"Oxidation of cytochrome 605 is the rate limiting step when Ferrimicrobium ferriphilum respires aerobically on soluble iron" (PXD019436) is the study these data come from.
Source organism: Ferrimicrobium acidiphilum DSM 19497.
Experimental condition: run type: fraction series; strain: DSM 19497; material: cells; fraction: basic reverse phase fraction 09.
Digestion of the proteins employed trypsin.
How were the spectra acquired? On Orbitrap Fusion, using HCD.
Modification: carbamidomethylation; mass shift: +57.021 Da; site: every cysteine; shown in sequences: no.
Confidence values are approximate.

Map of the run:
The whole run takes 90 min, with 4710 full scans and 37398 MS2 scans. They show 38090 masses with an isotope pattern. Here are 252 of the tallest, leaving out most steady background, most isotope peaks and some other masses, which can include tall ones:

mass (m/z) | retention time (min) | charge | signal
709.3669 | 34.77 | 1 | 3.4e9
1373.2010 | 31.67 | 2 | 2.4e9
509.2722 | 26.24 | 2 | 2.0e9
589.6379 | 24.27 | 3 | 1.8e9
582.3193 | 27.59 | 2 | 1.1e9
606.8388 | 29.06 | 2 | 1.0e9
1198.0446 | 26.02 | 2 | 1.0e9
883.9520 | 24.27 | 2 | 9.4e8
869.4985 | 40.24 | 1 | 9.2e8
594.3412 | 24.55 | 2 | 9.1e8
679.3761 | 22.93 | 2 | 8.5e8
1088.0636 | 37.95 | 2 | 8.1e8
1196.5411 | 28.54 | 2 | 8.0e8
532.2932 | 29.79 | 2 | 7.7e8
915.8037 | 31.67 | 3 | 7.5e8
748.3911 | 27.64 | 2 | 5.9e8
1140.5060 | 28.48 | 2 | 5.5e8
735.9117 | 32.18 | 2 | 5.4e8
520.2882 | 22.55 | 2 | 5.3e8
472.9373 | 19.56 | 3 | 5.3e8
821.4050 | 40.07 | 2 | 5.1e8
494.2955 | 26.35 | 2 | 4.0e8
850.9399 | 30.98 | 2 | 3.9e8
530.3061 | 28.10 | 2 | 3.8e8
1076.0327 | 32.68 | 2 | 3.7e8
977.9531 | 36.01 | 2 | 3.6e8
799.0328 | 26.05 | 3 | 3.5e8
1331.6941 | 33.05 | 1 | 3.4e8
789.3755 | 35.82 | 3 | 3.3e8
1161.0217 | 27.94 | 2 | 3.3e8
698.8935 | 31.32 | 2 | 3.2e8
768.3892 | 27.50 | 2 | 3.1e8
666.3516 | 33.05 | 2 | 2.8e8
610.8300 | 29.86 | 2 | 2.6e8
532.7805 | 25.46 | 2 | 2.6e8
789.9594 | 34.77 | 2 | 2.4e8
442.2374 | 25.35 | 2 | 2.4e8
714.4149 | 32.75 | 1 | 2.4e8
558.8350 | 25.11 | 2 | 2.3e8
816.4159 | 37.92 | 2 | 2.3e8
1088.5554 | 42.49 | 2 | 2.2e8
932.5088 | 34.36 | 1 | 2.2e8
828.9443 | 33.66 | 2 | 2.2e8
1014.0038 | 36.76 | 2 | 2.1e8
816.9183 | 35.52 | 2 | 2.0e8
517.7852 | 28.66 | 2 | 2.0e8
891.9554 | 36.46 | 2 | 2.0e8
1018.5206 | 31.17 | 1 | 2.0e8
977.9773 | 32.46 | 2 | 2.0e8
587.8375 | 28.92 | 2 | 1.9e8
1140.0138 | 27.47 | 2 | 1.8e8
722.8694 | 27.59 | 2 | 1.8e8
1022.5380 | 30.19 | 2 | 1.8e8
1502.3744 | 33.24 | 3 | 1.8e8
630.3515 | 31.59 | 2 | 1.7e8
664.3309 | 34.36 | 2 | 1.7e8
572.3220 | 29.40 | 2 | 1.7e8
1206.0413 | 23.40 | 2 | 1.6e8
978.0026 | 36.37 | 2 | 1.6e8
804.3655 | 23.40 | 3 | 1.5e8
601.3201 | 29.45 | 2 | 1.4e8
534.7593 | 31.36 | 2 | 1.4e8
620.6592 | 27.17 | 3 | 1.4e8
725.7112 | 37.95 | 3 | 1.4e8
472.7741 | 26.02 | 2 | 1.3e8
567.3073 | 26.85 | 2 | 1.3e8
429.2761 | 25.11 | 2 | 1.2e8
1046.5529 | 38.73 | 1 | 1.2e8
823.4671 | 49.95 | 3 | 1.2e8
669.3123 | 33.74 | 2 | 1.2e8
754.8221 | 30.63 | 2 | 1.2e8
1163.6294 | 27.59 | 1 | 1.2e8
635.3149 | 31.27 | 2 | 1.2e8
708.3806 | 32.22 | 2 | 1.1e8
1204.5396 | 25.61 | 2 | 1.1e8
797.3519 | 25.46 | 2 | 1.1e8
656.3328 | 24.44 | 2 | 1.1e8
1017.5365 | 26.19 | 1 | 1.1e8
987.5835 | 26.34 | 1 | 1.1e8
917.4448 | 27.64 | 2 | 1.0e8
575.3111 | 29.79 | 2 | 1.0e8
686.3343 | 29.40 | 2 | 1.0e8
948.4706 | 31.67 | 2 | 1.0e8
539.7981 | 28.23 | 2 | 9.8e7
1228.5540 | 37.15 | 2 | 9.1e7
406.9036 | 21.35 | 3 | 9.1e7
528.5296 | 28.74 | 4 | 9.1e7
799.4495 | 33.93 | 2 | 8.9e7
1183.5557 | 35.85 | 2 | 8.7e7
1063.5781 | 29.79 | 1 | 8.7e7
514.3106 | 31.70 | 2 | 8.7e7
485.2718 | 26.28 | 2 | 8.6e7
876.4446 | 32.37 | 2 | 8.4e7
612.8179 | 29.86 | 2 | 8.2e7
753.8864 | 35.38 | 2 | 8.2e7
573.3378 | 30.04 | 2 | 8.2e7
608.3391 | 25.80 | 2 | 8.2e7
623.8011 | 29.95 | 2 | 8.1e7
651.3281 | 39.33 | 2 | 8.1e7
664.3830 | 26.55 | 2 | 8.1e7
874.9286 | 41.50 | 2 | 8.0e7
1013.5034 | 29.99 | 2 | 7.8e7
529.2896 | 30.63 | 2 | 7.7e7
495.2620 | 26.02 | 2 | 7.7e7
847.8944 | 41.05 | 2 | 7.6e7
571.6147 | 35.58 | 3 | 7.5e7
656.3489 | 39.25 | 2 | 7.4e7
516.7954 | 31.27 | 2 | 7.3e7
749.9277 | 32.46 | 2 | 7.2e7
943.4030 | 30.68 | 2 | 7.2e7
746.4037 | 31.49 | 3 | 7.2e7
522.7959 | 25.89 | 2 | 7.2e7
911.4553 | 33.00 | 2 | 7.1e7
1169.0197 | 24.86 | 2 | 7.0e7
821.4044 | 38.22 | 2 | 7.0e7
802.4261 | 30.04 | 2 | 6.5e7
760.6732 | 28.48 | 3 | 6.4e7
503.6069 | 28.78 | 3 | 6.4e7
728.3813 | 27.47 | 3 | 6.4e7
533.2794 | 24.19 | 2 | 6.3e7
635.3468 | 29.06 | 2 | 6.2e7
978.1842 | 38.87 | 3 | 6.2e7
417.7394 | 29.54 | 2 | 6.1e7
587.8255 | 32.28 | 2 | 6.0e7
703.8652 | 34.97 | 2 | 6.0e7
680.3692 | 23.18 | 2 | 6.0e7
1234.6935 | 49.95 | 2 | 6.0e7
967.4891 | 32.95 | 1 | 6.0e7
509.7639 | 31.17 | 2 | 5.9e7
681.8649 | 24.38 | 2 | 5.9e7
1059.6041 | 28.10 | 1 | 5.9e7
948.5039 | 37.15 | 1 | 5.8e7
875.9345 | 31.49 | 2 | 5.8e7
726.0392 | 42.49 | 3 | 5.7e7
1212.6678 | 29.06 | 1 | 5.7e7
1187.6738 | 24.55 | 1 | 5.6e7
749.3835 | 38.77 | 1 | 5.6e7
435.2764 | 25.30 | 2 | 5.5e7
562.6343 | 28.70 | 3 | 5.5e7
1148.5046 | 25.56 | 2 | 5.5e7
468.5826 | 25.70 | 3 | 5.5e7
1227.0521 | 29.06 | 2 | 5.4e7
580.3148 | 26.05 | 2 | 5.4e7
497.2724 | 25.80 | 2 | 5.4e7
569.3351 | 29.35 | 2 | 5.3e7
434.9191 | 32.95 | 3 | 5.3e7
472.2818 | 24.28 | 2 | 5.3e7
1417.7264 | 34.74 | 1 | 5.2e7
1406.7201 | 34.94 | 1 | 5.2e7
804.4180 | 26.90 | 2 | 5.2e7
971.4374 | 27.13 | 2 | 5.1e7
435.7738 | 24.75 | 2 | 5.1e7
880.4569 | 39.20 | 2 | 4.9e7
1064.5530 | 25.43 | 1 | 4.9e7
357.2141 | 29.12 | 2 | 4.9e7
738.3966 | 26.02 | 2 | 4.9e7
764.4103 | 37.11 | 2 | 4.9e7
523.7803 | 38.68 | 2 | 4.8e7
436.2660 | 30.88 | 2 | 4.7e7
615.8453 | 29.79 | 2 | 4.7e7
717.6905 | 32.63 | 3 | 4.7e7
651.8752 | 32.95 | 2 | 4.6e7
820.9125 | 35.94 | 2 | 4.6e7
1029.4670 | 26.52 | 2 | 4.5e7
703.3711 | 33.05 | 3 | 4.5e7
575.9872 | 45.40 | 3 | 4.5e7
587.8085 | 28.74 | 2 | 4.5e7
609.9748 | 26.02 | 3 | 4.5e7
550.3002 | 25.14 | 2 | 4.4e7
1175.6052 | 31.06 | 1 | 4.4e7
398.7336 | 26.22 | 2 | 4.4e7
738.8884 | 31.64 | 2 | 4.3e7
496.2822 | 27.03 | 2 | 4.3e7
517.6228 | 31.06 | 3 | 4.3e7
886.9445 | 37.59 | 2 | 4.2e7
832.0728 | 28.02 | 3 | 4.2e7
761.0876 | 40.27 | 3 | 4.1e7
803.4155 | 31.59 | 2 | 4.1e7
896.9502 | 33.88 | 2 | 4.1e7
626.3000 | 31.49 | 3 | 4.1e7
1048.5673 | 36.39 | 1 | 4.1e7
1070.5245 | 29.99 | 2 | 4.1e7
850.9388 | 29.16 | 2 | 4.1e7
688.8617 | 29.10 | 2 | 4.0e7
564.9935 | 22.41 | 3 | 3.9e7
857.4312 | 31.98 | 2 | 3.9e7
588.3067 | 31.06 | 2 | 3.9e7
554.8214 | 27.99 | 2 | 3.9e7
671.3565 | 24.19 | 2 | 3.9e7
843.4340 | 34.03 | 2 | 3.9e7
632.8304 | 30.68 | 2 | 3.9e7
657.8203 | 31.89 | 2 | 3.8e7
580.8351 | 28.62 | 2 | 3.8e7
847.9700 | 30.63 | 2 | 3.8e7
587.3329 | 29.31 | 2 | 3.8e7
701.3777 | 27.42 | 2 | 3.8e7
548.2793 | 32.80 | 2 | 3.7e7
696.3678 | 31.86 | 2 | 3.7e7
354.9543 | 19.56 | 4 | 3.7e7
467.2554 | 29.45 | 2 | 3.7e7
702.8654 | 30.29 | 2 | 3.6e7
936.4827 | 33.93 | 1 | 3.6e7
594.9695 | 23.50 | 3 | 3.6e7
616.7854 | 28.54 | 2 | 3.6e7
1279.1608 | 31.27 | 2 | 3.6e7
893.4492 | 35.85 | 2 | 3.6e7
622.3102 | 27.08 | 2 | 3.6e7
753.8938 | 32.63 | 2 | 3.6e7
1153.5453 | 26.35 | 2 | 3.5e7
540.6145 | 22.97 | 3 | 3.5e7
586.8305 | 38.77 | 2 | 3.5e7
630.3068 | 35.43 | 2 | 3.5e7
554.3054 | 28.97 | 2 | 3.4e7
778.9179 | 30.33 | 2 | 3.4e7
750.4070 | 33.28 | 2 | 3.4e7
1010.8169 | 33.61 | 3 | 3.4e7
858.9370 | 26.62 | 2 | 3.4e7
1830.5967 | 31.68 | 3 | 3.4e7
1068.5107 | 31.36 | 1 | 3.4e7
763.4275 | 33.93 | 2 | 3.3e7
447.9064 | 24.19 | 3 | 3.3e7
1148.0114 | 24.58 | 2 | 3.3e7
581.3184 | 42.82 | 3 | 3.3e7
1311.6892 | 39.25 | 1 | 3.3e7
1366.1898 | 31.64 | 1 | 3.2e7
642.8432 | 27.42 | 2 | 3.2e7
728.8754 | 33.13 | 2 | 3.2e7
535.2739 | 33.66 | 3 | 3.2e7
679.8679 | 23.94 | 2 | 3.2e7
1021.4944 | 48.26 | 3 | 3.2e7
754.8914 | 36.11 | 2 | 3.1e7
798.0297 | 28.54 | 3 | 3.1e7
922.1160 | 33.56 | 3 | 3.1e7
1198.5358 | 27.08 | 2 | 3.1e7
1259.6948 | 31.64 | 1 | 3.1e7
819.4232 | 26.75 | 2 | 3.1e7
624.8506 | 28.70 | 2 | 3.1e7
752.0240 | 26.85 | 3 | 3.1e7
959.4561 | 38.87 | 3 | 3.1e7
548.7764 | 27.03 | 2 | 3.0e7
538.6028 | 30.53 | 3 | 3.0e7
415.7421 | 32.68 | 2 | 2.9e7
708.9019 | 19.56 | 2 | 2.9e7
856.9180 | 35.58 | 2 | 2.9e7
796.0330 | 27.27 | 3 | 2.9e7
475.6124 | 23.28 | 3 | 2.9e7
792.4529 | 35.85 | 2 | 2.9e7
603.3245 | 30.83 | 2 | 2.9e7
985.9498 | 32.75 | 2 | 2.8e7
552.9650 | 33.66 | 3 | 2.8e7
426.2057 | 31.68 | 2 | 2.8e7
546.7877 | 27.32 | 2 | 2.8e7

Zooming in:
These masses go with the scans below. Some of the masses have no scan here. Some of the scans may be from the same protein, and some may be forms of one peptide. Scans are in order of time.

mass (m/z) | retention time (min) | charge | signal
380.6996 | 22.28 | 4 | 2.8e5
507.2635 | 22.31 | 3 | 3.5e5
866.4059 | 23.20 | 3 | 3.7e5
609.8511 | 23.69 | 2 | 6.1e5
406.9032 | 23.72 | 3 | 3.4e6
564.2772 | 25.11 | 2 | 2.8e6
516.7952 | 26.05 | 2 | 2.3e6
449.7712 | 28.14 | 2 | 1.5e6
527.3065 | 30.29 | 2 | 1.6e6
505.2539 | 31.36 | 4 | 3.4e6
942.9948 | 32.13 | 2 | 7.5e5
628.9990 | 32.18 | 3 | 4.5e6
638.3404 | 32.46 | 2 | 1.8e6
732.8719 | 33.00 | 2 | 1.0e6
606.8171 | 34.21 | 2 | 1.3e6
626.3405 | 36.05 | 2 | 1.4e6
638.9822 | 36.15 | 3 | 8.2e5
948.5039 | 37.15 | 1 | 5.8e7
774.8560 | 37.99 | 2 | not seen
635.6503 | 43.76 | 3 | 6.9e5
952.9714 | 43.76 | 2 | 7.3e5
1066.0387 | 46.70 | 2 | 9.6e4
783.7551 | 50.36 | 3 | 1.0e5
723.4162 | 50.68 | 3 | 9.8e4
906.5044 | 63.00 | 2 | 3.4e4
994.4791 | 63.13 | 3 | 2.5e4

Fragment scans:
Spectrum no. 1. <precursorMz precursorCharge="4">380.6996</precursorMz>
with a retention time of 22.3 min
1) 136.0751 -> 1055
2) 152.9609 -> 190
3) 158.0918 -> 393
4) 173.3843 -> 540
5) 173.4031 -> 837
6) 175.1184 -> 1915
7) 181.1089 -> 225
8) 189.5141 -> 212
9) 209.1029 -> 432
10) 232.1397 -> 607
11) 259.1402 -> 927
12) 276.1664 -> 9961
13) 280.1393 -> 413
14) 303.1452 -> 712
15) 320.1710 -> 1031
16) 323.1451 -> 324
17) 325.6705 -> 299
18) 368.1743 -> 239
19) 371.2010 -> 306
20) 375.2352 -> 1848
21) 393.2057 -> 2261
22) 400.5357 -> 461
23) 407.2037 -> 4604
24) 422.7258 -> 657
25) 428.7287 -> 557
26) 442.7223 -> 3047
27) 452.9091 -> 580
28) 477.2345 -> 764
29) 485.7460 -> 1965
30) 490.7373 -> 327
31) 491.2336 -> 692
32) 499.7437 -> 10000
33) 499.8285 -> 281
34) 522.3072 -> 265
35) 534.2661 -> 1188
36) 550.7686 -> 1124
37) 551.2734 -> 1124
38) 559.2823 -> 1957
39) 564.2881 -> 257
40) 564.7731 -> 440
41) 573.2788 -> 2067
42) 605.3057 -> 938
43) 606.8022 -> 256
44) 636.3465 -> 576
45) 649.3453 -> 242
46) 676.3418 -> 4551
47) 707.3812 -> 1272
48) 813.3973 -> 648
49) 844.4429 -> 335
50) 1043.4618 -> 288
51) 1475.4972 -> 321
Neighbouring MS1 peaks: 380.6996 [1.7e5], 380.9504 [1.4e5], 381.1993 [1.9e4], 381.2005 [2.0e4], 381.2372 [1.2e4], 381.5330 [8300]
Peptide: YRVDAAHANFVTR [99%]
Source protein: Guanosine-5'-triphosphate,3'-diphosphate pyrophosphatase (gppA, A0A0D8FYW8)
Annotated peaks:
499.7437 b9++
276.1664 y2
407.2037 b7++
676.3418 b6
442.7223 b8++
573.2788 b10++
175.1184 y1
375.2352 y3
707.3812 y6
534.2661 b4
551.2734 y10++
136.0751 immonium Y
320.1710 b2
605.3057 b5
259.1402 y2-NH3
303.1452 b2-NH3
491.2336 b9-NH3++
422.7258 y7++
813.3973 b7
452.9091 y12+++
636.3465 y5
209.1029 internal AH
280.1393 internal AAH
158.0918 y1-NH3
844.4429 y7
490.7373 b9-H2O++
323.1451 internal HAN
371.2010 internal RVD
522.3072 y4
181.1089 internal AH-CO

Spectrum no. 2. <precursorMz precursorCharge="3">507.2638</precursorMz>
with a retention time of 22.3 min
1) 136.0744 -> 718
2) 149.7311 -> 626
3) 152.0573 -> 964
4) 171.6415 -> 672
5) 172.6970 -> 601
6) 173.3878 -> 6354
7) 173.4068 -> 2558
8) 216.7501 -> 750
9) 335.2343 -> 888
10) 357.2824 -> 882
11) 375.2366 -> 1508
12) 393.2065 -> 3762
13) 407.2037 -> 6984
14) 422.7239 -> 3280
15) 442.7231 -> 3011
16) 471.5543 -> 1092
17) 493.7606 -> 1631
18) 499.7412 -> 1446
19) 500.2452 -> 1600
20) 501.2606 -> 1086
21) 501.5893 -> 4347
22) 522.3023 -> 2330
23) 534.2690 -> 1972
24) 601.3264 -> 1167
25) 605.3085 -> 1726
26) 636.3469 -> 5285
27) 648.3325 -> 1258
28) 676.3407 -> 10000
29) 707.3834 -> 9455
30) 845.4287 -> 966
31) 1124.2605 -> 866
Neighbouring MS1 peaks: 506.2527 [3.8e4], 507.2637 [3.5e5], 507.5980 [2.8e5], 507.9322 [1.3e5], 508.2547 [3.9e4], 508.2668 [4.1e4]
The same neutral mass as scan 1, in a different charge state and at about the same time. Recurring here: scan 1's b7++, b8++, b9++, y3, y4, y5, y6 and y7++.
Peptide: YRVDAAHANFVTR [99%]
Source protein: Guanosine-5'-triphosphate,3'-diphosphate pyrophosphatase (gppA, A0A0D8FYW8)
Annotated peaks:
676.3407 b6
707.3834 y6
407.2037 b7++
636.3469 y5
501.5893 precursor-NH3+++
422.7239 y7++
442.7231 b8++
522.3023 y4
534.2690 b4
605.3085 b5
493.7606 y9++
500.2452 b9++ isotope
375.2366 y3
499.7412 b9++
501.2606 precursor-H2O+++
136.0744 immonium Y

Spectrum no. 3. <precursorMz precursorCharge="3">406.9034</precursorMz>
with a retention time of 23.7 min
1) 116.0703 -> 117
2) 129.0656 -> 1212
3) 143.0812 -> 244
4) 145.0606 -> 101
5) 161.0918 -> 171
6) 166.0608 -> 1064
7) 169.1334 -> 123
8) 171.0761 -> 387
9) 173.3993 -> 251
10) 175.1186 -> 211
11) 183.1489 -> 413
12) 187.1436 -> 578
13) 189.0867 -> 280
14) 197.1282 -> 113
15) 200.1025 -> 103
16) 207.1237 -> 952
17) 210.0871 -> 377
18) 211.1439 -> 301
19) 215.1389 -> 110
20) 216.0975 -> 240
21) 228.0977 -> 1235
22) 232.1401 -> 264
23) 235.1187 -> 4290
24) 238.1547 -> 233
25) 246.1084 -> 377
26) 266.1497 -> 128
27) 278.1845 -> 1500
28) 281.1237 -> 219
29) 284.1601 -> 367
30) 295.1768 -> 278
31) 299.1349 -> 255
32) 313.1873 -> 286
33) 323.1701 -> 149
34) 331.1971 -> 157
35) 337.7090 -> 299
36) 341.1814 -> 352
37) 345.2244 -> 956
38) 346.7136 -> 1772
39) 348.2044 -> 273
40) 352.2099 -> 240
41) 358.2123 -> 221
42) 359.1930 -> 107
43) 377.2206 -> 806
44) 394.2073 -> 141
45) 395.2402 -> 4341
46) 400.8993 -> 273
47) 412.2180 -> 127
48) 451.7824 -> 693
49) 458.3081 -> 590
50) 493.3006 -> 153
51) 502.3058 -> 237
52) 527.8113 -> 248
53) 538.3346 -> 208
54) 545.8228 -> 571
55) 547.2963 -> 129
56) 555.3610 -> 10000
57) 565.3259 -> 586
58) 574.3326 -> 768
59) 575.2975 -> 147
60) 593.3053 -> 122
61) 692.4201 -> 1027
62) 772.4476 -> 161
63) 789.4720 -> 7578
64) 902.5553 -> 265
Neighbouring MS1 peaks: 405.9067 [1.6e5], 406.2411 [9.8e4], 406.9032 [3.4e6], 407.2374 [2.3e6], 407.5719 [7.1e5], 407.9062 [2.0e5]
Peptide: AGSTIPHPIIGR [99%]
Source protein: Small ribosomal subunit protein uS5 (rpsE, A0A0D8FXP4)
Annotated peaks:
555.3610 y5
789.4720 y7
395.2402 y7++
235.1187 internal PH
346.7136 y6++
278.1845 y5++
228.0977 internal GST-H2O
129.0656 b2
692.4201 y6
345.2244 y3
207.1237 internal PH-CO
574.3326 y11++
451.7824 y8++
458.3081 y4
565.3259 y11-H2O++
187.1436 internal TI-CO
545.8228 y10++
183.1489 internal IP-CO
171.0761 internal ST-H2O
246.1084 internal GST
211.1439 internal IP
189.0867 internal ST
348.2044 internal IPH
400.8993 precursor-H2O+++
902.5553 y8
232.1401 y2
299.1349 b4-H2O
216.0975 b3
502.3058 y9++
175.1186 y1
538.3346 y5-NH3
161.0918 internal ST-CO
772.4476 y7-NH3
493.3006 y9-H2O++
412.2180 b5-H2O
197.1282 internal TI-H2O
215.1389 internal TI
359.1930 internal GSTI
145.0606 internal GS

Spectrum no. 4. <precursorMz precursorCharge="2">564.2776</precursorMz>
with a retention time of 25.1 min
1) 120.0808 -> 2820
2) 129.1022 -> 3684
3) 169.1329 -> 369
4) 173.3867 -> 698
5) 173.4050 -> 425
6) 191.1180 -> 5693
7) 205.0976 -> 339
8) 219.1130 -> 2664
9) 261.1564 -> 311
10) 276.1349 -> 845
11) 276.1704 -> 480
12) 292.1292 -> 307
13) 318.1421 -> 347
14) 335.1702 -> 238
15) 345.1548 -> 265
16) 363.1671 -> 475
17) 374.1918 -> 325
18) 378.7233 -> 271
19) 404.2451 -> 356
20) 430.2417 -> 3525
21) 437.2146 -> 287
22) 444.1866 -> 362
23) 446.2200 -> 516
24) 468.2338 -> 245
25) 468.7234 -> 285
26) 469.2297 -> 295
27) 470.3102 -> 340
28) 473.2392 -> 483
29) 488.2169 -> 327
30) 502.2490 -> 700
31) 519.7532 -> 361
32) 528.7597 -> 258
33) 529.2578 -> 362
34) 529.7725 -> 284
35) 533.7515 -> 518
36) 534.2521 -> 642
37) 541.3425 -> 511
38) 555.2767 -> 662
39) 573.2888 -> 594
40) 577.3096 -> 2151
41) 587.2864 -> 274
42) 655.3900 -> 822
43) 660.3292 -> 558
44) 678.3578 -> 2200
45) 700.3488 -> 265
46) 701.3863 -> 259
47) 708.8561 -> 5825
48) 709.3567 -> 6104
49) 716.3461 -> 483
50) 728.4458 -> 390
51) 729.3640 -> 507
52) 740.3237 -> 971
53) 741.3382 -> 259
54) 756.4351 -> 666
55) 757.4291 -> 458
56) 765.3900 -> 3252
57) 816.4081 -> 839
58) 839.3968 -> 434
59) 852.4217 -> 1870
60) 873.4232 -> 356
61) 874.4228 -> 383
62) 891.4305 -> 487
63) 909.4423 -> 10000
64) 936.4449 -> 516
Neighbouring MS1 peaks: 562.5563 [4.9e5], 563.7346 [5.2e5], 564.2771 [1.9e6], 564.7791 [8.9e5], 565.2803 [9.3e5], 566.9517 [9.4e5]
Peptide: AFGSSTFPASR [99%]
Source protein: General stress protein 69 (yhdN2, A0A0D8FV13)
Annotated peaks:
909.4423 y9
191.1180 a2
430.2417 y4
765.3900 y7
120.0808 immonium F
219.1130 b2
678.3578 y6
577.3096 y5
852.4217 y8
276.1349 b3
555.2767 precursor-H2O++
446.2200 y9-H2O++
891.4305 y9-H2O
363.1671 b4
519.7532 y10-H2O++
205.0976 internal FG
374.1918 y7-H2O++
292.1292 internal FGS
345.1548 b4-H2O
528.7597 y10++
335.1702 a4

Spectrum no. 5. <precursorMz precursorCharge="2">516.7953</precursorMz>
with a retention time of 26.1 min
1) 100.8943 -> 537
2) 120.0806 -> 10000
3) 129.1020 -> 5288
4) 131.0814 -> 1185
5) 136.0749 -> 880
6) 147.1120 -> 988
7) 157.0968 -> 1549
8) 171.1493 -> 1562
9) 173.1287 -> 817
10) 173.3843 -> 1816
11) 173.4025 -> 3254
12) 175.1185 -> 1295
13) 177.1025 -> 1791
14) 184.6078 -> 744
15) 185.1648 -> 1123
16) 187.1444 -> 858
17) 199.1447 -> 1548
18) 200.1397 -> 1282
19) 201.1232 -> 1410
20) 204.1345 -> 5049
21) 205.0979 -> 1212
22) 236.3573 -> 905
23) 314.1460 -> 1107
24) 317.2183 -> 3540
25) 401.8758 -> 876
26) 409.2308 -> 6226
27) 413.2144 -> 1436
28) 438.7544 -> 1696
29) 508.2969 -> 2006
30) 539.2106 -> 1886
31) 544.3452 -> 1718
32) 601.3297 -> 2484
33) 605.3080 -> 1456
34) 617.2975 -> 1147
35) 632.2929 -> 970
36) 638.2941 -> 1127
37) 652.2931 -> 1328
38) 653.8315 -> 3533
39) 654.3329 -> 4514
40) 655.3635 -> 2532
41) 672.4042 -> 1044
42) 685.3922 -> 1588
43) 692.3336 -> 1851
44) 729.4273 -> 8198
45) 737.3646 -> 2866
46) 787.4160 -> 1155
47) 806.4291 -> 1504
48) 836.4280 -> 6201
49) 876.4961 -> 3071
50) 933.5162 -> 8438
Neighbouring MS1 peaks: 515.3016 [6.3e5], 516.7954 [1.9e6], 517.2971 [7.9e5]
Peptide: VGFGQQVIGK [99%]
Source protein: Uncharacterized protein (FEAC_12810, A0A0D8FV17)
Annotated peaks:
120.0806 immonium F
933.5162 y9
729.4273 y7
129.1020 a2
204.1345 y2
317.2183 y3
876.4961 y8
177.1025 internal GF-CO
544.3452 y5
438.7544 y8++
157.0968 b2
413.2144 internal GQQV
205.0979 internal GF
617.2975 b6
314.1460 internal GQQ
672.4042 y6
147.1120 y1

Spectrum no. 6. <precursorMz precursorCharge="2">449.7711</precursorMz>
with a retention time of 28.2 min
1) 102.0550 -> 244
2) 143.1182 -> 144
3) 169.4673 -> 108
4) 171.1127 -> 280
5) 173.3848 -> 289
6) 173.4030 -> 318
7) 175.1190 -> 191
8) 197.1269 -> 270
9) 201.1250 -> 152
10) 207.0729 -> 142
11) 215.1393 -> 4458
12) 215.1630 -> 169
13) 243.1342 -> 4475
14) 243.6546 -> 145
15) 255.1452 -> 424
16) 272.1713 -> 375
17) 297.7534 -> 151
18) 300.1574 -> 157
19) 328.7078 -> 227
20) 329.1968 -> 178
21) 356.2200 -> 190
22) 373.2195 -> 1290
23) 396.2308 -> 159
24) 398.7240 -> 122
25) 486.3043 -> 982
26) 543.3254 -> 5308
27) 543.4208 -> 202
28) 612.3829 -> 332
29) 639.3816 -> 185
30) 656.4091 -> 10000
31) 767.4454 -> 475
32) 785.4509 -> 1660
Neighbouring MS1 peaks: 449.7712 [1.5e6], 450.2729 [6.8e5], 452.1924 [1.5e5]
Peptide: LELGITPR [99%]
Source protein: Dihydroxy-acid dehydratase (ilvD, A0A0D8FWM1)
Annotated peaks:
656.4091 y6
543.3254 y5
243.1342 b2
215.1393 a2
785.4509 y7
373.2195 y3
486.3043 y4
767.4454 y7-H2O
255.1452 y2-NH3
272.1713 y2
171.1127 internal LG
102.0550 immonium E
328.7078 y6++
175.1190 y1
356.2200 b3
639.3816 y6-NH3
300.1574 internal ELG
243.6546 y4++
143.1182 internal LG-CO

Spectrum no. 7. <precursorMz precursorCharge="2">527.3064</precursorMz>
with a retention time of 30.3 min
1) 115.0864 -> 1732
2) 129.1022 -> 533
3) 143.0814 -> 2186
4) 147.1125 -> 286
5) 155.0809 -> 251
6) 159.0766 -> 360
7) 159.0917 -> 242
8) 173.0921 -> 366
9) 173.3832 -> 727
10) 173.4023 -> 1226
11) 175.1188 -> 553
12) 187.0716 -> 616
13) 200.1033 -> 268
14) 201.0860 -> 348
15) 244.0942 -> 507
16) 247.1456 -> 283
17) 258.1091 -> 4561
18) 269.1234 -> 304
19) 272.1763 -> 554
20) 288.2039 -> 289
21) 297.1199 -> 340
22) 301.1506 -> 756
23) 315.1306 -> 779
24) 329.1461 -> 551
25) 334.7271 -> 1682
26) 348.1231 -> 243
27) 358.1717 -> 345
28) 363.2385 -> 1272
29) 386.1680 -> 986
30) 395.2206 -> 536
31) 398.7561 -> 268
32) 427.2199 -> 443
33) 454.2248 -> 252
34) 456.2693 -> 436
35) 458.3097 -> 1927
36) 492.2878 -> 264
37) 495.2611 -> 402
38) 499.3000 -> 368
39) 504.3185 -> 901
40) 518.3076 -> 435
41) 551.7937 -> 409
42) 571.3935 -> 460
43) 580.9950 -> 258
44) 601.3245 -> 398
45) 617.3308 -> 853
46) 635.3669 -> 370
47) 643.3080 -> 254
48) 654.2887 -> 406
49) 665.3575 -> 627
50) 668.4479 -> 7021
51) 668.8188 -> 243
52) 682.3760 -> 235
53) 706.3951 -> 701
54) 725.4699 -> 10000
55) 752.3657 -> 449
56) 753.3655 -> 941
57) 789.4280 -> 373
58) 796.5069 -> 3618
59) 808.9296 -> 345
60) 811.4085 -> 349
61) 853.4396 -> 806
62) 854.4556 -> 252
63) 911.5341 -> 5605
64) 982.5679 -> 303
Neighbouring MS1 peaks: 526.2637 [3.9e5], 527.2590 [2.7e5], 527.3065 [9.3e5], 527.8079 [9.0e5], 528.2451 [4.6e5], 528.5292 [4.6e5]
Peptide: AADAGPIGLIR [99%]
Source protein: Dihydroxy-acid dehydratase (ilvD, A0A0D8FWM1)
Annotated peaks:
725.4699 y7
668.4479 y6
911.5341 y9
258.1091 b3
796.5069 y8
143.0814 b2
458.3097 y4
115.0864 a2
334.7271 y6++
363.2385 y7++
386.1680 b5
315.1306 internal ADAG
301.1506 a4
187.0716 internal AD
175.1188 y1
329.1461 b4
244.0942 internal DAG
571.3935 y5
456.2693 y9++
518.3076 precursor-H2O++
159.0766 internal AD-CO
358.1717 a5
982.5679 y10
288.2039 y2
398.7561 y8++
155.0809 internal GP

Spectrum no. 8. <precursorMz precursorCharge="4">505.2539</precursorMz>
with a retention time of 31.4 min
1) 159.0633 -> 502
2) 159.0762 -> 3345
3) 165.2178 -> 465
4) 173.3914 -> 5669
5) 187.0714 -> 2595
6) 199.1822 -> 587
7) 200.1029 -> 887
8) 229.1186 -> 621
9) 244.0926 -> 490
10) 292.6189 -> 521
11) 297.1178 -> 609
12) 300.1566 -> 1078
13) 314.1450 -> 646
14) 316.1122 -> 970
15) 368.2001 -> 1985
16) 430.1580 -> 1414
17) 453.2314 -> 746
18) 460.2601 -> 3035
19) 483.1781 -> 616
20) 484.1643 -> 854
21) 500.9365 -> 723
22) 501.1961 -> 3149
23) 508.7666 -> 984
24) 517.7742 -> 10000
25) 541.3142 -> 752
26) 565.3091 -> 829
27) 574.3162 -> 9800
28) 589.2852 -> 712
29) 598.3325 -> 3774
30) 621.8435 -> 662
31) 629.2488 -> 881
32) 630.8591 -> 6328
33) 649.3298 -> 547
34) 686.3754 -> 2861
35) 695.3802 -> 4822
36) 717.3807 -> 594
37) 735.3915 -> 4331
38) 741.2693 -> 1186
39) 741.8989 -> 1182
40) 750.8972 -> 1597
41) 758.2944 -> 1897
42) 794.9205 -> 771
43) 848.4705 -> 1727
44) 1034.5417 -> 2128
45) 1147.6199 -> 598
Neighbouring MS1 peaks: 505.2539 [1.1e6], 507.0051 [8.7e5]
Peptide: DAENAQELIDAIHGHTGVK [99%]
Source protein: Guanosine-5'-triphosphate,3'-diphosphate pyrophosphatase (gppA, A0A0D8FYW8)
Annotated peaks:
517.7742 y10++
574.3162 y11++
630.8591 y12++
695.3802 y13++
735.3915 y7
598.3325 y6
159.0762 a2
501.1961 b5
460.2601 y9++
686.3754 y13-H2O++
187.0714 b2
1034.5417 y10
368.2001 y7++
758.2944 b7
848.4705 y8
750.8972 y14-NH3++
430.1580 b4
741.2693 b7-NH3
300.1566 internal IDA
508.7666 y10-H2O++
316.1122 b3
200.1029 internal AQ
629.2488 b6
484.1643 b5-NH3
565.3091 y11-H2O++
794.9205 y15++
541.3142 y5
314.1450 internal NAQ
229.1186 internal ID
1147.6199 y11
717.3807 y7-H2O
244.0926 internal EN

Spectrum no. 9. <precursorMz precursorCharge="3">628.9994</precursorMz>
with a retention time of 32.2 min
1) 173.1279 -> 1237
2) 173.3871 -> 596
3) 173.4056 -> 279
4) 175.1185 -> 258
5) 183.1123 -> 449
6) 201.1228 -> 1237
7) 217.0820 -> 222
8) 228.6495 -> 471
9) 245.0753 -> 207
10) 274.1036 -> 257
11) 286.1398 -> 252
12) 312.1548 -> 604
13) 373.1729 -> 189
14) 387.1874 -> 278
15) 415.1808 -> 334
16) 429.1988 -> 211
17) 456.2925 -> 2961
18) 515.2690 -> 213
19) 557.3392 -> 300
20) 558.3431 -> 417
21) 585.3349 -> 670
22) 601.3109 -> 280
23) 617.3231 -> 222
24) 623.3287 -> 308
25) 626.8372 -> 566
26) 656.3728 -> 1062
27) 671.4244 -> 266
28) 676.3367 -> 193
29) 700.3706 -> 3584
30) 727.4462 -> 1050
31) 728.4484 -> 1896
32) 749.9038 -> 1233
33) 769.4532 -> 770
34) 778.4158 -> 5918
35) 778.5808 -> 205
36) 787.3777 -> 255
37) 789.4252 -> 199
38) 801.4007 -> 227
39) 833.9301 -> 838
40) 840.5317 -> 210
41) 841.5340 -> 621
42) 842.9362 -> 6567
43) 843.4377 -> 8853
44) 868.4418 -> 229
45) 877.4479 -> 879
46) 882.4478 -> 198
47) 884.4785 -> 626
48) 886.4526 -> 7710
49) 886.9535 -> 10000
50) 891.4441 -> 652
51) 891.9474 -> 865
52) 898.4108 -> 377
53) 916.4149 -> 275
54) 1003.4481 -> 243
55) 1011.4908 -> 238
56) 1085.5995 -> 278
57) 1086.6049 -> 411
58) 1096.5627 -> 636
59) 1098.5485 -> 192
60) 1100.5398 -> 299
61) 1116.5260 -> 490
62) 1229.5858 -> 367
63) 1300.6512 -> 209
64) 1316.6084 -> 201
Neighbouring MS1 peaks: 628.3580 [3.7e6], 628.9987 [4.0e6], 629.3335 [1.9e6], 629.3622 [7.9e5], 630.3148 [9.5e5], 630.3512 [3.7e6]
Peptide: LSEGVFRPDDLAEPIAR [99%]
Source protein: Putative gamma-glutamyltransferase YwrD (ywrD, A0A0D8FZ09)
Annotated peaks:
886.9535 y16++ isotope
843.4377 y15++ isotope
886.4526 y16++
842.9362 y15++
778.4158 y14++
700.3706 y12++
456.2925 y4
173.1279 a2
201.1228 b2
749.9038 y13++
656.3728 y6
877.4479 y16-H2O++
833.9301 y15-H2O++
769.4532 y7
585.3349 y5
1096.5627 y10
884.4785 y8
312.1548 b3-H2O
626.8372 y11++
1116.5260 b10
228.6495 y4++
183.1123 b2-H2O
415.1808 internal DDLA
623.3287 precursor-NH3+++
387.1874 b4
175.1185 y1
274.1036 internal SEG
286.1398 internal EGV
217.0820 internal SE
429.1988 internal DLAE
1300.6512 b12
789.4252 b7
373.1729 internal SEGV

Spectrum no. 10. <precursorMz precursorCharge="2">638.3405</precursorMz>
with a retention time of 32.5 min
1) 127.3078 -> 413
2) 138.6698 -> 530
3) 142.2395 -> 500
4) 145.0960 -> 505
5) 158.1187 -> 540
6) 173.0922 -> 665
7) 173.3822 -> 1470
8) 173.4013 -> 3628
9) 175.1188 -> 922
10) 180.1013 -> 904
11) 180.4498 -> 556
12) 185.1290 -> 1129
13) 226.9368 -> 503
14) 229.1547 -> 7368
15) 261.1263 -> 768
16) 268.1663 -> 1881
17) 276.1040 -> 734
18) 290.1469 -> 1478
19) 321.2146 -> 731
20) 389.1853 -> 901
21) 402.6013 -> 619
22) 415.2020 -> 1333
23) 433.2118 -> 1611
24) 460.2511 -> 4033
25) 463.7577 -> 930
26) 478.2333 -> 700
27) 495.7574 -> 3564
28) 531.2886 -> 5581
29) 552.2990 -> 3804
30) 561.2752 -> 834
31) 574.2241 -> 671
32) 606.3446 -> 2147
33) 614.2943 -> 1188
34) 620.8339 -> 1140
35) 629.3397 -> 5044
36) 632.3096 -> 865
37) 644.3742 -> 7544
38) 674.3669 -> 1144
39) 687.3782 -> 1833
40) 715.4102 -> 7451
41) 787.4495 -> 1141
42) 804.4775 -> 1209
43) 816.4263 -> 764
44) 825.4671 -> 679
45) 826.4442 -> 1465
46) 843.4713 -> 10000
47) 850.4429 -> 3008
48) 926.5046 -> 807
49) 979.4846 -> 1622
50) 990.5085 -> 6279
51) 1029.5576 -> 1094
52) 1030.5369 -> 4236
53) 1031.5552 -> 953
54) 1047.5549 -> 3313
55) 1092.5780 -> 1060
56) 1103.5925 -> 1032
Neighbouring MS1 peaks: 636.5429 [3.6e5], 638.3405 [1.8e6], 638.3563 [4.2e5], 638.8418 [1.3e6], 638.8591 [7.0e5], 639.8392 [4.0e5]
Peptide: ATLM[Oxidation]QALAGIDR [99%]
Source protein: Uncharacterized protein (FEAC_12810, A0A0D8FV17)
Annotated peaks:
843.4713 y8
644.3742 y6
715.4102 y7
990.5085 y9
531.2886 y5
629.3397 precursor-H2O++
460.2511 y4
552.2990 y10++
495.7574 y9++
606.3446 precursor-CH4SO++
268.1663 b3-H2O
433.2118 b4
290.1469 y2
826.4442 y8-NH3
415.2020 b4-H2O
614.2943 b6-H2O
1103.5925 y10
463.7577 y9-CH4SO++
175.1188 y1
389.1853 internal LM[Oxidation]Q
632.3096 b6
561.2752 b5
926.5046 y9-CH4SO
261.1263 internal LM[Oxidation]
816.4263 b8
276.1040 internal M[Oxidation]Q
825.4671 y8-H2O
173.0922 b2
145.0960 a2
Probable second peptide in the scan: ALLEYGVNELR (2+, m/z 638.85): b2 185.1290, y6 687.3782, y7 850.4429, y8 979.4846, y9 1092.5780

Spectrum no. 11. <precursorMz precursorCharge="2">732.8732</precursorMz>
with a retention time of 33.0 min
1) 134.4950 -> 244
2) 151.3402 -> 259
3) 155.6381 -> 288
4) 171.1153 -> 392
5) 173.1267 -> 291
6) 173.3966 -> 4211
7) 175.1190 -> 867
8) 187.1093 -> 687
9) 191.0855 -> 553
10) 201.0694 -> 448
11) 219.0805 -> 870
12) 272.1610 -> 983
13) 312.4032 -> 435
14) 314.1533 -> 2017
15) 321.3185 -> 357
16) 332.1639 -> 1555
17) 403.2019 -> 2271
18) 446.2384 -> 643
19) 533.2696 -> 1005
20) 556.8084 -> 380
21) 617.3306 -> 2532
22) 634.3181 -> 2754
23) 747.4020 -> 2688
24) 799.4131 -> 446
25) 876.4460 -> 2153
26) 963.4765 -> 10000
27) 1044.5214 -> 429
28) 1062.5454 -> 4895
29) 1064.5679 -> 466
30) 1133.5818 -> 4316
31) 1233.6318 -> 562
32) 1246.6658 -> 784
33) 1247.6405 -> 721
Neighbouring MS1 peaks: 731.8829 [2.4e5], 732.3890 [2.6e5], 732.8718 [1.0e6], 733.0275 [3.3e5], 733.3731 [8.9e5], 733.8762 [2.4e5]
Peptide: MSIAVSELTSGVDR [99%]
Source protein: Uncharacterized protein (FEAC_12810, A0A0D8FV17)
Annotated peaks:
963.4765 y9
1062.5454 y10
1133.5818 y11
634.3181 y6
747.4020 y7
403.2019 b4
876.4460 y8
314.1533 b3-H2O
332.1639 b3
533.2696 y5
272.1610 internal SIA
219.0805 b2
175.1190 y1
1246.6658 y12
187.1093 internal VS
446.2384 y4
191.0855 a2
201.0694 b2-H2O

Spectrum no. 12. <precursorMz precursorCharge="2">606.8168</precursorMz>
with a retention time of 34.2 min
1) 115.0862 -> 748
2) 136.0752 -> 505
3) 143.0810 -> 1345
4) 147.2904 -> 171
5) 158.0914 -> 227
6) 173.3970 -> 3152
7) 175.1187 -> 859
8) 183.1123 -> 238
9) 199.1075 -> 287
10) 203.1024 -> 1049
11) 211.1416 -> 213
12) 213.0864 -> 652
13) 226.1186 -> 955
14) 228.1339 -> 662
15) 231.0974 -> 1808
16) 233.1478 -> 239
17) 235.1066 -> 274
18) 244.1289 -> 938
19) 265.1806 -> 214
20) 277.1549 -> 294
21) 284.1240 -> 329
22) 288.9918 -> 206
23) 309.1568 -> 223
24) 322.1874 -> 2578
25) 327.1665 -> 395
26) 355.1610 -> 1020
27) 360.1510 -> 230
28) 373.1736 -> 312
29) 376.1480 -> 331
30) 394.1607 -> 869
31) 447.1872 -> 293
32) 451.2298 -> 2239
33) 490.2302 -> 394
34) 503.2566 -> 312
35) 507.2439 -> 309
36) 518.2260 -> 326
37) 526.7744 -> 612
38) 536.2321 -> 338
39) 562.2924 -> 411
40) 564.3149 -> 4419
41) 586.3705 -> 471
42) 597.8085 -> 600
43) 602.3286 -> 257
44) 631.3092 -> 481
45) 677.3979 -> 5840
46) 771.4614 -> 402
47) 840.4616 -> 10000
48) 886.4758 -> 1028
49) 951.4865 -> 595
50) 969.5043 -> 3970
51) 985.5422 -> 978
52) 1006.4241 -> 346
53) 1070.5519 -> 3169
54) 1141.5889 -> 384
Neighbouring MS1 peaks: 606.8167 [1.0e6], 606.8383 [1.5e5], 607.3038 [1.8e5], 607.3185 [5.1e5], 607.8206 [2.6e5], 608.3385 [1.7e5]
Peptide: AATEYLIEFR [99%]
Source protein: (S)-mandelate dehydrogenase (mdlB1, A0A0D8FUZ0)
Annotated peaks:
840.4616 y6
677.3979 y5
564.3149 y4
969.5043 y7
1070.5519 y8
322.1874 y2
451.2298 y3
231.0974 internal TE
143.0810 b2
203.1024 internal TE-CO
355.1610 b4-H2O
226.1186 b3-H2O
244.1289 b3
394.1607 internal TEY
175.1187 y1
115.0862 a2
213.0864 internal TE-H2O
526.7744 y8-H2O++
597.8085 precursor-H2O++
951.4865 y7-H2O
136.0752 immonium Y
631.3092 b6-H2O
562.2924 y9-H2O++
1141.5889 y9
536.2321 b5
376.1480 internal TEY-H2O
518.2260 b5-H2O
373.1736 b4
507.2439 internal TEYL
277.1549 internal YL
158.0914 y1-NH3

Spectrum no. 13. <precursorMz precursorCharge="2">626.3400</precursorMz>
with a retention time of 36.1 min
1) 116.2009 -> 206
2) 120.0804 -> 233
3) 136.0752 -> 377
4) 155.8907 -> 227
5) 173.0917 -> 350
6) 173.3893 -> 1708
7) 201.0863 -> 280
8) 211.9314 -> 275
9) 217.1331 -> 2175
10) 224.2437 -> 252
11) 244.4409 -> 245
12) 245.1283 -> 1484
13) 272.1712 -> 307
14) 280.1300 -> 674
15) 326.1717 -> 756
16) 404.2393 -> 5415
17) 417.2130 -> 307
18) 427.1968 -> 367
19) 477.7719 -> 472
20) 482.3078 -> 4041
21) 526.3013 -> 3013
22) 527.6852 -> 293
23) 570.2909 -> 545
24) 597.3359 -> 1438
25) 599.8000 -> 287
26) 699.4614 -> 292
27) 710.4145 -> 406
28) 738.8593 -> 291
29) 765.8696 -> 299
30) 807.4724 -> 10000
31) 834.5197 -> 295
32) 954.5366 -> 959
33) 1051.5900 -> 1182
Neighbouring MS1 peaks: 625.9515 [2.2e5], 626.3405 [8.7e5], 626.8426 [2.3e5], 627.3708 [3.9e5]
Peptide: EAPFPLDPIPR [99%]
Source protein: Circularly permuted ATP-grasp type 2 domain-containing protein (FEAC_01590, A0A0D8FZ02)
Annotated peaks:
807.4724 y7
404.2393 y7++
482.3078 y4
526.3013 y9++
217.1331 internal PF-CO
245.1283 internal PF
597.3359 y5
1051.5900 y9
954.5366 y8
326.1717 internal PLD
280.1300 b3-H2O
570.2909 internal PFPLD
477.7719 y8++
710.4145 y6
427.1968 b4-H2O
173.0917 a2
272.1712 y2
201.0863 b2
120.0804 immonium F

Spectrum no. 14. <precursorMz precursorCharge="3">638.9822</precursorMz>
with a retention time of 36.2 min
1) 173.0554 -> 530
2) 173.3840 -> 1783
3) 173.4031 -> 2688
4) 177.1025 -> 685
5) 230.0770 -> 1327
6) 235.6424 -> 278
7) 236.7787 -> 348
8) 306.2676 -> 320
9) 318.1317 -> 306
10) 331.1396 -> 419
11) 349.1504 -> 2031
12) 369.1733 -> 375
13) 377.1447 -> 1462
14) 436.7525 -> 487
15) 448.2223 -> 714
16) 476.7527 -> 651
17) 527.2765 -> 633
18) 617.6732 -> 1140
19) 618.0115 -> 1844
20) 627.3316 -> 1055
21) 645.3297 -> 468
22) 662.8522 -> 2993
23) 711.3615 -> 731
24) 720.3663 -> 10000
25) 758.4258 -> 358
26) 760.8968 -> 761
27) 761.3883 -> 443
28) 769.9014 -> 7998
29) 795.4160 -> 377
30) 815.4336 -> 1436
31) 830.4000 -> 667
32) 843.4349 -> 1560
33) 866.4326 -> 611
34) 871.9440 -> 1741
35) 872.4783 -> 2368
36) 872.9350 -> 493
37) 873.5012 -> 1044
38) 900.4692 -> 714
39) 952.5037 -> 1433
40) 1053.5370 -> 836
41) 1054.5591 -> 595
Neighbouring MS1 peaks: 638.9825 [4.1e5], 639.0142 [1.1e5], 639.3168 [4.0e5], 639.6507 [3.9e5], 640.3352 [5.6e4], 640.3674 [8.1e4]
Peptide: N[Deamidated]GGFVDASLTHGLENGLGR [98%]
Source protein: Gamma-glutamylputrescine oxidoreductase (puuB2, A0A0D8FXG9)
Annotated peaks:
720.3663 y14++
769.9014 y15++
662.8522 y13++
349.1504 a4
871.9440 y17++
843.4349 y16++
377.1447 b4
815.4336 y8
952.5037 y9
230.0770 b3
627.3316 y12++
1053.5370 y10
760.8968 y15-H2O++
711.3615 y14-H2O++
476.7527 y9++
527.2765 y10++
173.0554 b2
645.3297 y6
761.3883 y15-NH3++
758.4258 y7

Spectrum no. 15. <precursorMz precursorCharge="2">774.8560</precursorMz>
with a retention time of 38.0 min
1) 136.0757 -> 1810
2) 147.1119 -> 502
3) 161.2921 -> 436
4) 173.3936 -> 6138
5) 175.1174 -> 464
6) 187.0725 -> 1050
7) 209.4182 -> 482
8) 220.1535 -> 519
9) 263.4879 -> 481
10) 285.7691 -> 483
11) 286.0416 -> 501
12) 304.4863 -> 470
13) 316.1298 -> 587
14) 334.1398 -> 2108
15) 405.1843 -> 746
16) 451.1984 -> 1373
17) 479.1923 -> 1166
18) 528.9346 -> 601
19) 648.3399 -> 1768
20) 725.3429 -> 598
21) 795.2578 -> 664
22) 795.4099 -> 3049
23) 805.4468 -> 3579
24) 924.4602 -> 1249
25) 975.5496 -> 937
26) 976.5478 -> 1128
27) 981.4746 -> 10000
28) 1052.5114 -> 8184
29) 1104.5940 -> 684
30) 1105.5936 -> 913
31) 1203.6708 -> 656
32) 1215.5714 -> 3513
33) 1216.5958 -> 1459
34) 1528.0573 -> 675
Peptide: EGFYAGEFGAELMK [99%]
Source protein: Putative gamma-glutamyltransferase YwrD (ywrD, A0A0D8FZ09)
Annotated peaks:
981.4746 y9
1052.5114 y10
1215.5714 y11
795.4099 y7
334.1398 b3
136.0757 immonium Y
648.3399 y6
924.4602 y8
479.1923 b4-H2O
187.0725 b2
316.1298 b3-H2O
147.1119 y1
Probable second peptide in the scan: AGTDVEGIPIFDSVK (2+, m/z 774.40): y7 805.4468, y9 975.5496, y10 1104.5940, y11 1203.6708

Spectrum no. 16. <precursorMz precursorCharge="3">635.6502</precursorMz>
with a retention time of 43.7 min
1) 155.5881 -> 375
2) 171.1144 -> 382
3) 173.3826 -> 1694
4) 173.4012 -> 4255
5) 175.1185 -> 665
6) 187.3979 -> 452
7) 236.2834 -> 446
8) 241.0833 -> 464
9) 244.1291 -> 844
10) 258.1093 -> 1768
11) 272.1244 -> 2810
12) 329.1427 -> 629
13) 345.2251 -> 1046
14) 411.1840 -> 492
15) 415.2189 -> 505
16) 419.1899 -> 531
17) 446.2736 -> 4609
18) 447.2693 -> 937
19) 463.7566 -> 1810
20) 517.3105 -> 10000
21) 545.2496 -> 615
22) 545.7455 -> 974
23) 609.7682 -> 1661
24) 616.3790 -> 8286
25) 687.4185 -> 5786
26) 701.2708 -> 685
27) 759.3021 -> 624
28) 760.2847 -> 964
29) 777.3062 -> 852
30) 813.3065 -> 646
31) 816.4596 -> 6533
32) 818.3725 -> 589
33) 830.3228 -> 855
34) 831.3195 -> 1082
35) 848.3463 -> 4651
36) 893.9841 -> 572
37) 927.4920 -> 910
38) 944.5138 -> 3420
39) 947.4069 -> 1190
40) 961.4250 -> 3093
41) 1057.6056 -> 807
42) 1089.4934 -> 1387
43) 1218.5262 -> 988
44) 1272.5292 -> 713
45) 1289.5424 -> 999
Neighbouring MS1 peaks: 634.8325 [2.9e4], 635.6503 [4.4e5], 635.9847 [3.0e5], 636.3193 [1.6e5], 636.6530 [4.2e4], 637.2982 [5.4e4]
Peptide: DGVFNDEAIQEAVATVAR [99%]
Source protein: Guanosine-5'-triphosphate,3'-diphosphate pyrophosphatase (gppA, A0A0D8FYW8)
Annotated peaks:
517.3105 y5
616.3790 y6
816.4596 y8
687.4185 y7
848.3463 b8
446.2736 y4
944.5138 y9
961.4250 b9
272.1244 b3
463.7566 y9-H2O++
258.1093 internal QE
1089.4934 b10
831.3195 b8-NH3
345.2251 y3
1289.5424 b12
1218.5262 b11
760.2847 b7-NH3
927.4920 y9-NH3
830.3228 b8-H2O
777.3062 b7
244.1291 a3
1057.6056 y10
1272.5292 b12-NH3
175.1185 y1
759.3021 b7-H2O
419.1899 b4
171.1144 internal AV

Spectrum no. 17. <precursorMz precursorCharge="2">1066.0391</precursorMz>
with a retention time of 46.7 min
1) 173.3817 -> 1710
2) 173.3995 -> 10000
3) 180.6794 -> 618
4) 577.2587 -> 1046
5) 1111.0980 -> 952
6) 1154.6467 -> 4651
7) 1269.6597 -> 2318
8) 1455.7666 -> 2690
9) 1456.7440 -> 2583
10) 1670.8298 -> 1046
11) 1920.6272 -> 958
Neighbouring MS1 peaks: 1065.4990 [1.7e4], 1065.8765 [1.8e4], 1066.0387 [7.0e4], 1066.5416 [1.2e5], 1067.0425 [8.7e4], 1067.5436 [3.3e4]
Peptide: AVYQDVWDPDIALEVIER [60%]
Source protein: Short-chain-fatty-acid--CoA ligase (fadK2, A0A0D8FR44), if the peptide is right
Annotated peaks:
1154.6467 y10
1455.7666 y12
1269.6597 y11
577.2587 b5

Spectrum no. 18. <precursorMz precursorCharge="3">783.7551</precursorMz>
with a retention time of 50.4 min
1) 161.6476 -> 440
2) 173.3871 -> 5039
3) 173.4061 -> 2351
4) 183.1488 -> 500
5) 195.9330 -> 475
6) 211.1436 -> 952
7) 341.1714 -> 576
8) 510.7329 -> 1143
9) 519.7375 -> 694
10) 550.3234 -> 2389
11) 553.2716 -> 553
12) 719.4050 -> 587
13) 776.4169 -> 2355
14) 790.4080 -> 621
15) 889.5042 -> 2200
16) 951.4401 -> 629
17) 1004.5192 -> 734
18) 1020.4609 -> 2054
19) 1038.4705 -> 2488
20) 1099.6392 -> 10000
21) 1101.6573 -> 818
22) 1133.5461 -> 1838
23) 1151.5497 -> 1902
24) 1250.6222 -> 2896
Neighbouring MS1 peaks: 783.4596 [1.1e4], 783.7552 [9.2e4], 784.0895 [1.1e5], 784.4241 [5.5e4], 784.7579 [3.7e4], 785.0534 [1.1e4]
Peptide: ELHGFYFGSLVPLIGGLISSDK [90%]
Source protein: Demethylmenaquinone methyltransferase (ubiE3, A0A0D8FV91)
Annotated peaks:
1099.6392 y11
1250.6222 b11
1038.4705 b9
550.3234 y11++
776.4169 y8
889.5042 y9
1020.4609 b9-H2O
1151.5497 b10
1133.5461 b10-H2O
510.7329 b9-H2O++
211.1436 internal PL
519.7375 b9++
951.4401 b8
183.1488 internal PL-CO

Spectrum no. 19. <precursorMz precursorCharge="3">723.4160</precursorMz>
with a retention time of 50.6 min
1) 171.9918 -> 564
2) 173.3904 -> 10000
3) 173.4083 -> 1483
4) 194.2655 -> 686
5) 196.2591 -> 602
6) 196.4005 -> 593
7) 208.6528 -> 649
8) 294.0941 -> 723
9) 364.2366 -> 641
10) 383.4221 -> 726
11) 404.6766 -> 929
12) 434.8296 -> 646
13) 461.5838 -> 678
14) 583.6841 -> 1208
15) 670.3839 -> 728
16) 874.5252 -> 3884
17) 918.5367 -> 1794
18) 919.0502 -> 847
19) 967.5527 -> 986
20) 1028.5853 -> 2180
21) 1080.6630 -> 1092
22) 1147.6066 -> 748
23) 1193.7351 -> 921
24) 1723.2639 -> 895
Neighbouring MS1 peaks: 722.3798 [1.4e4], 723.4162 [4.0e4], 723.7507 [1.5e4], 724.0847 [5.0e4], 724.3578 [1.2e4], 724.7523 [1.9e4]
Peptide: LGYSPSVSLALIESLAHLVAK [60%]
Source protein: Phytochrome-like protein cph2 (cph23, A0A0D8FUF4), if the peptide is right
Annotated peaks:
874.5252 y17++
967.5527 y9
1193.7351 y11

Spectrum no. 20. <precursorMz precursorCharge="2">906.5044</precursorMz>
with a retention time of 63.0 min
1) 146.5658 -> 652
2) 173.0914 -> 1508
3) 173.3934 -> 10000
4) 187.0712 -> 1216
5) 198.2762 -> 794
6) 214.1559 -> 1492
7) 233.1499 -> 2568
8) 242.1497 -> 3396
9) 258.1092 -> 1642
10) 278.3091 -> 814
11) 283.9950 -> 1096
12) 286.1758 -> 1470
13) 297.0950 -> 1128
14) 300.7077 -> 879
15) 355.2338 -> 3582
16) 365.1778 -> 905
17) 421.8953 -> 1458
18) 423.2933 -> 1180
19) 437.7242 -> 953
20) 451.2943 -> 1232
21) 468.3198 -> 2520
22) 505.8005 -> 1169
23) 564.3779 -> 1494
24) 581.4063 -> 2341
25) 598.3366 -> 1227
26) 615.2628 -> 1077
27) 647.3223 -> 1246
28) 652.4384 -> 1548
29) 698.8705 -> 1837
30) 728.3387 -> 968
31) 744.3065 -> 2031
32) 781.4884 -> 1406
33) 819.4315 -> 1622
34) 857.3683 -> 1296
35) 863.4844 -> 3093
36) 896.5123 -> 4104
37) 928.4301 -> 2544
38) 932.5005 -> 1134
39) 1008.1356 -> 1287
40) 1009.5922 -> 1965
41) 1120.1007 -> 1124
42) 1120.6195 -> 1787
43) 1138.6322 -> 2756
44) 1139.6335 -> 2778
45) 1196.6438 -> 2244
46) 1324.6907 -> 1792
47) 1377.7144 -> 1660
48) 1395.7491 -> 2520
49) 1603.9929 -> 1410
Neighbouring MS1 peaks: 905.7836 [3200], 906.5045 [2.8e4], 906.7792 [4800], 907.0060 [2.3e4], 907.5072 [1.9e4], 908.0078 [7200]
Peptide: no peptide assigned

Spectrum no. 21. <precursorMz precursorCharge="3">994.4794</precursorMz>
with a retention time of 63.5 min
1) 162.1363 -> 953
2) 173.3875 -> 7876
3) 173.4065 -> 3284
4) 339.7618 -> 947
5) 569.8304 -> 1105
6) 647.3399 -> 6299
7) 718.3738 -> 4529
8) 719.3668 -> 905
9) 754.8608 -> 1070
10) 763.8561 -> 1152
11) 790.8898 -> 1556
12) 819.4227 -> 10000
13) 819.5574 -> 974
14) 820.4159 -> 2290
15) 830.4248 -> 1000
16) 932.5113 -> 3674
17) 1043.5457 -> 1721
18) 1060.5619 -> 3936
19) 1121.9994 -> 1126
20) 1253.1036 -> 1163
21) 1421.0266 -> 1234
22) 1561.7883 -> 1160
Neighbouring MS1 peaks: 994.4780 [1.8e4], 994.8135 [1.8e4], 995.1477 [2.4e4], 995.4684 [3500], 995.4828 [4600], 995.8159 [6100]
Peptide: none found

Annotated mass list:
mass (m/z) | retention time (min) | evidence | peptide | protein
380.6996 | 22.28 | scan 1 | YRVDAAHANFVTR | gppA
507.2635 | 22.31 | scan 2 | YRVDAAHANFVTR | gppA
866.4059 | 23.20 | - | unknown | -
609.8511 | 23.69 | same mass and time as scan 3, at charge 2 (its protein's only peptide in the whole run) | AGSTIPHPIIGR | rpsE (rests on one peptide)
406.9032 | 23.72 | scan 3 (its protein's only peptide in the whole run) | AGSTIPHPIIGR | rpsE (rests on one peptide)
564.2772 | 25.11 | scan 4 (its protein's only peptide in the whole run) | AFGSSTFPASR | yhdN2 (rests on one peptide)
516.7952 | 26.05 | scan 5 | VGFGQQVIGK | Uncharacterized protein (A0A0D8FV17)
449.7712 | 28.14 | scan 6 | LELGITPR | ilvD
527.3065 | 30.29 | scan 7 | AADAGPIGLIR | ilvD
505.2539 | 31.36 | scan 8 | DAENAQELIDAIHGHTGVK | gppA
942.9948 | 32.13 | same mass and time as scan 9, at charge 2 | LSEGVFRPDDLAEPIAR | ywrD
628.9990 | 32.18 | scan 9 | LSEGVFRPDDLAEPIAR | ywrD
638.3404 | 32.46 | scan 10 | ATLM[Oxidation]QALAGIDR | Uncharacterized protein (A0A0D8FV17)
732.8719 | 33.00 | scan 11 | MSIAVSELTSGVDR | Uncharacterized protein (A0A0D8FV17)
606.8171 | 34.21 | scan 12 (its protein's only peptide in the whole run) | AATEYLIEFR | mdlB1 (rests on one peptide)
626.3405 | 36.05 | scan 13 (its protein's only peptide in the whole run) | EAPFPLDPIPR | Circularly permuted ATP-grasp type 2 domain-containing protein (A0A0D8FZ02) (rests on one peptide)
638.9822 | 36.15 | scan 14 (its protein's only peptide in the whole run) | N[Deamidated]GGFVDASLTHGLENGLGR | puuB2 (rests on one peptide)
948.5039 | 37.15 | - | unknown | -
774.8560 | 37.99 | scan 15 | EGFYAGEFGAELMK | ywrD
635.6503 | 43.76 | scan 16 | DGVFNDEAIQEAVATVAR | gppA
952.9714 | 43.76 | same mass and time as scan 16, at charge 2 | DGVFNDEAIQEAVATVAR | gppA
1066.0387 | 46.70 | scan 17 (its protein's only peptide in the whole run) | AVYQDVWDPDIALEVIER (uncertain) | fadK2, if the peptide is right (rests on one peptide)
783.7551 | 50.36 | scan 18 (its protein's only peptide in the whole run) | ELHGFYFGSLVPLIGGLISSDK | ubiE3 (rests on one peptide)
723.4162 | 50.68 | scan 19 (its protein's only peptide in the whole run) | LGYSPSVSLALIESLAHLVAK (uncertain) | cph23, if the peptide is right (rests on one peptide)
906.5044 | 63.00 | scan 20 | unknown | -
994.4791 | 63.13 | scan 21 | unknown | -

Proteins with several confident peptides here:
- Scans 1, 2, 8 and 16: 3 peptides of Guanosine-5'-triphosphate,3'-diphosphate pyrophosphatase (gppA, A0A0D8FYW8). These scans cover residues 49-66, 89-107 and 332-344 of its 509 residues.
- Scans 5, 10 and 11: 3 peptides of Uncharacterized protein (FEAC_12810, A0A0D8FV17). These scans cover residues 69-82, 133-142 and 191-202 of its 268 residues.
- Scans 6 and 7: 2 peptides of Dihydroxy-acid dehydratase (ilvD, A0A0D8FWM1). These scans cover residues 247-254 and 491-501 of its 561 residues.
- Scans 9 and 15: 2 peptides of Putative gamma-glutamyltransferase YwrD (ywrD, A0A0D8FZ09). These scans cover residues 206-236 of its 528 residues.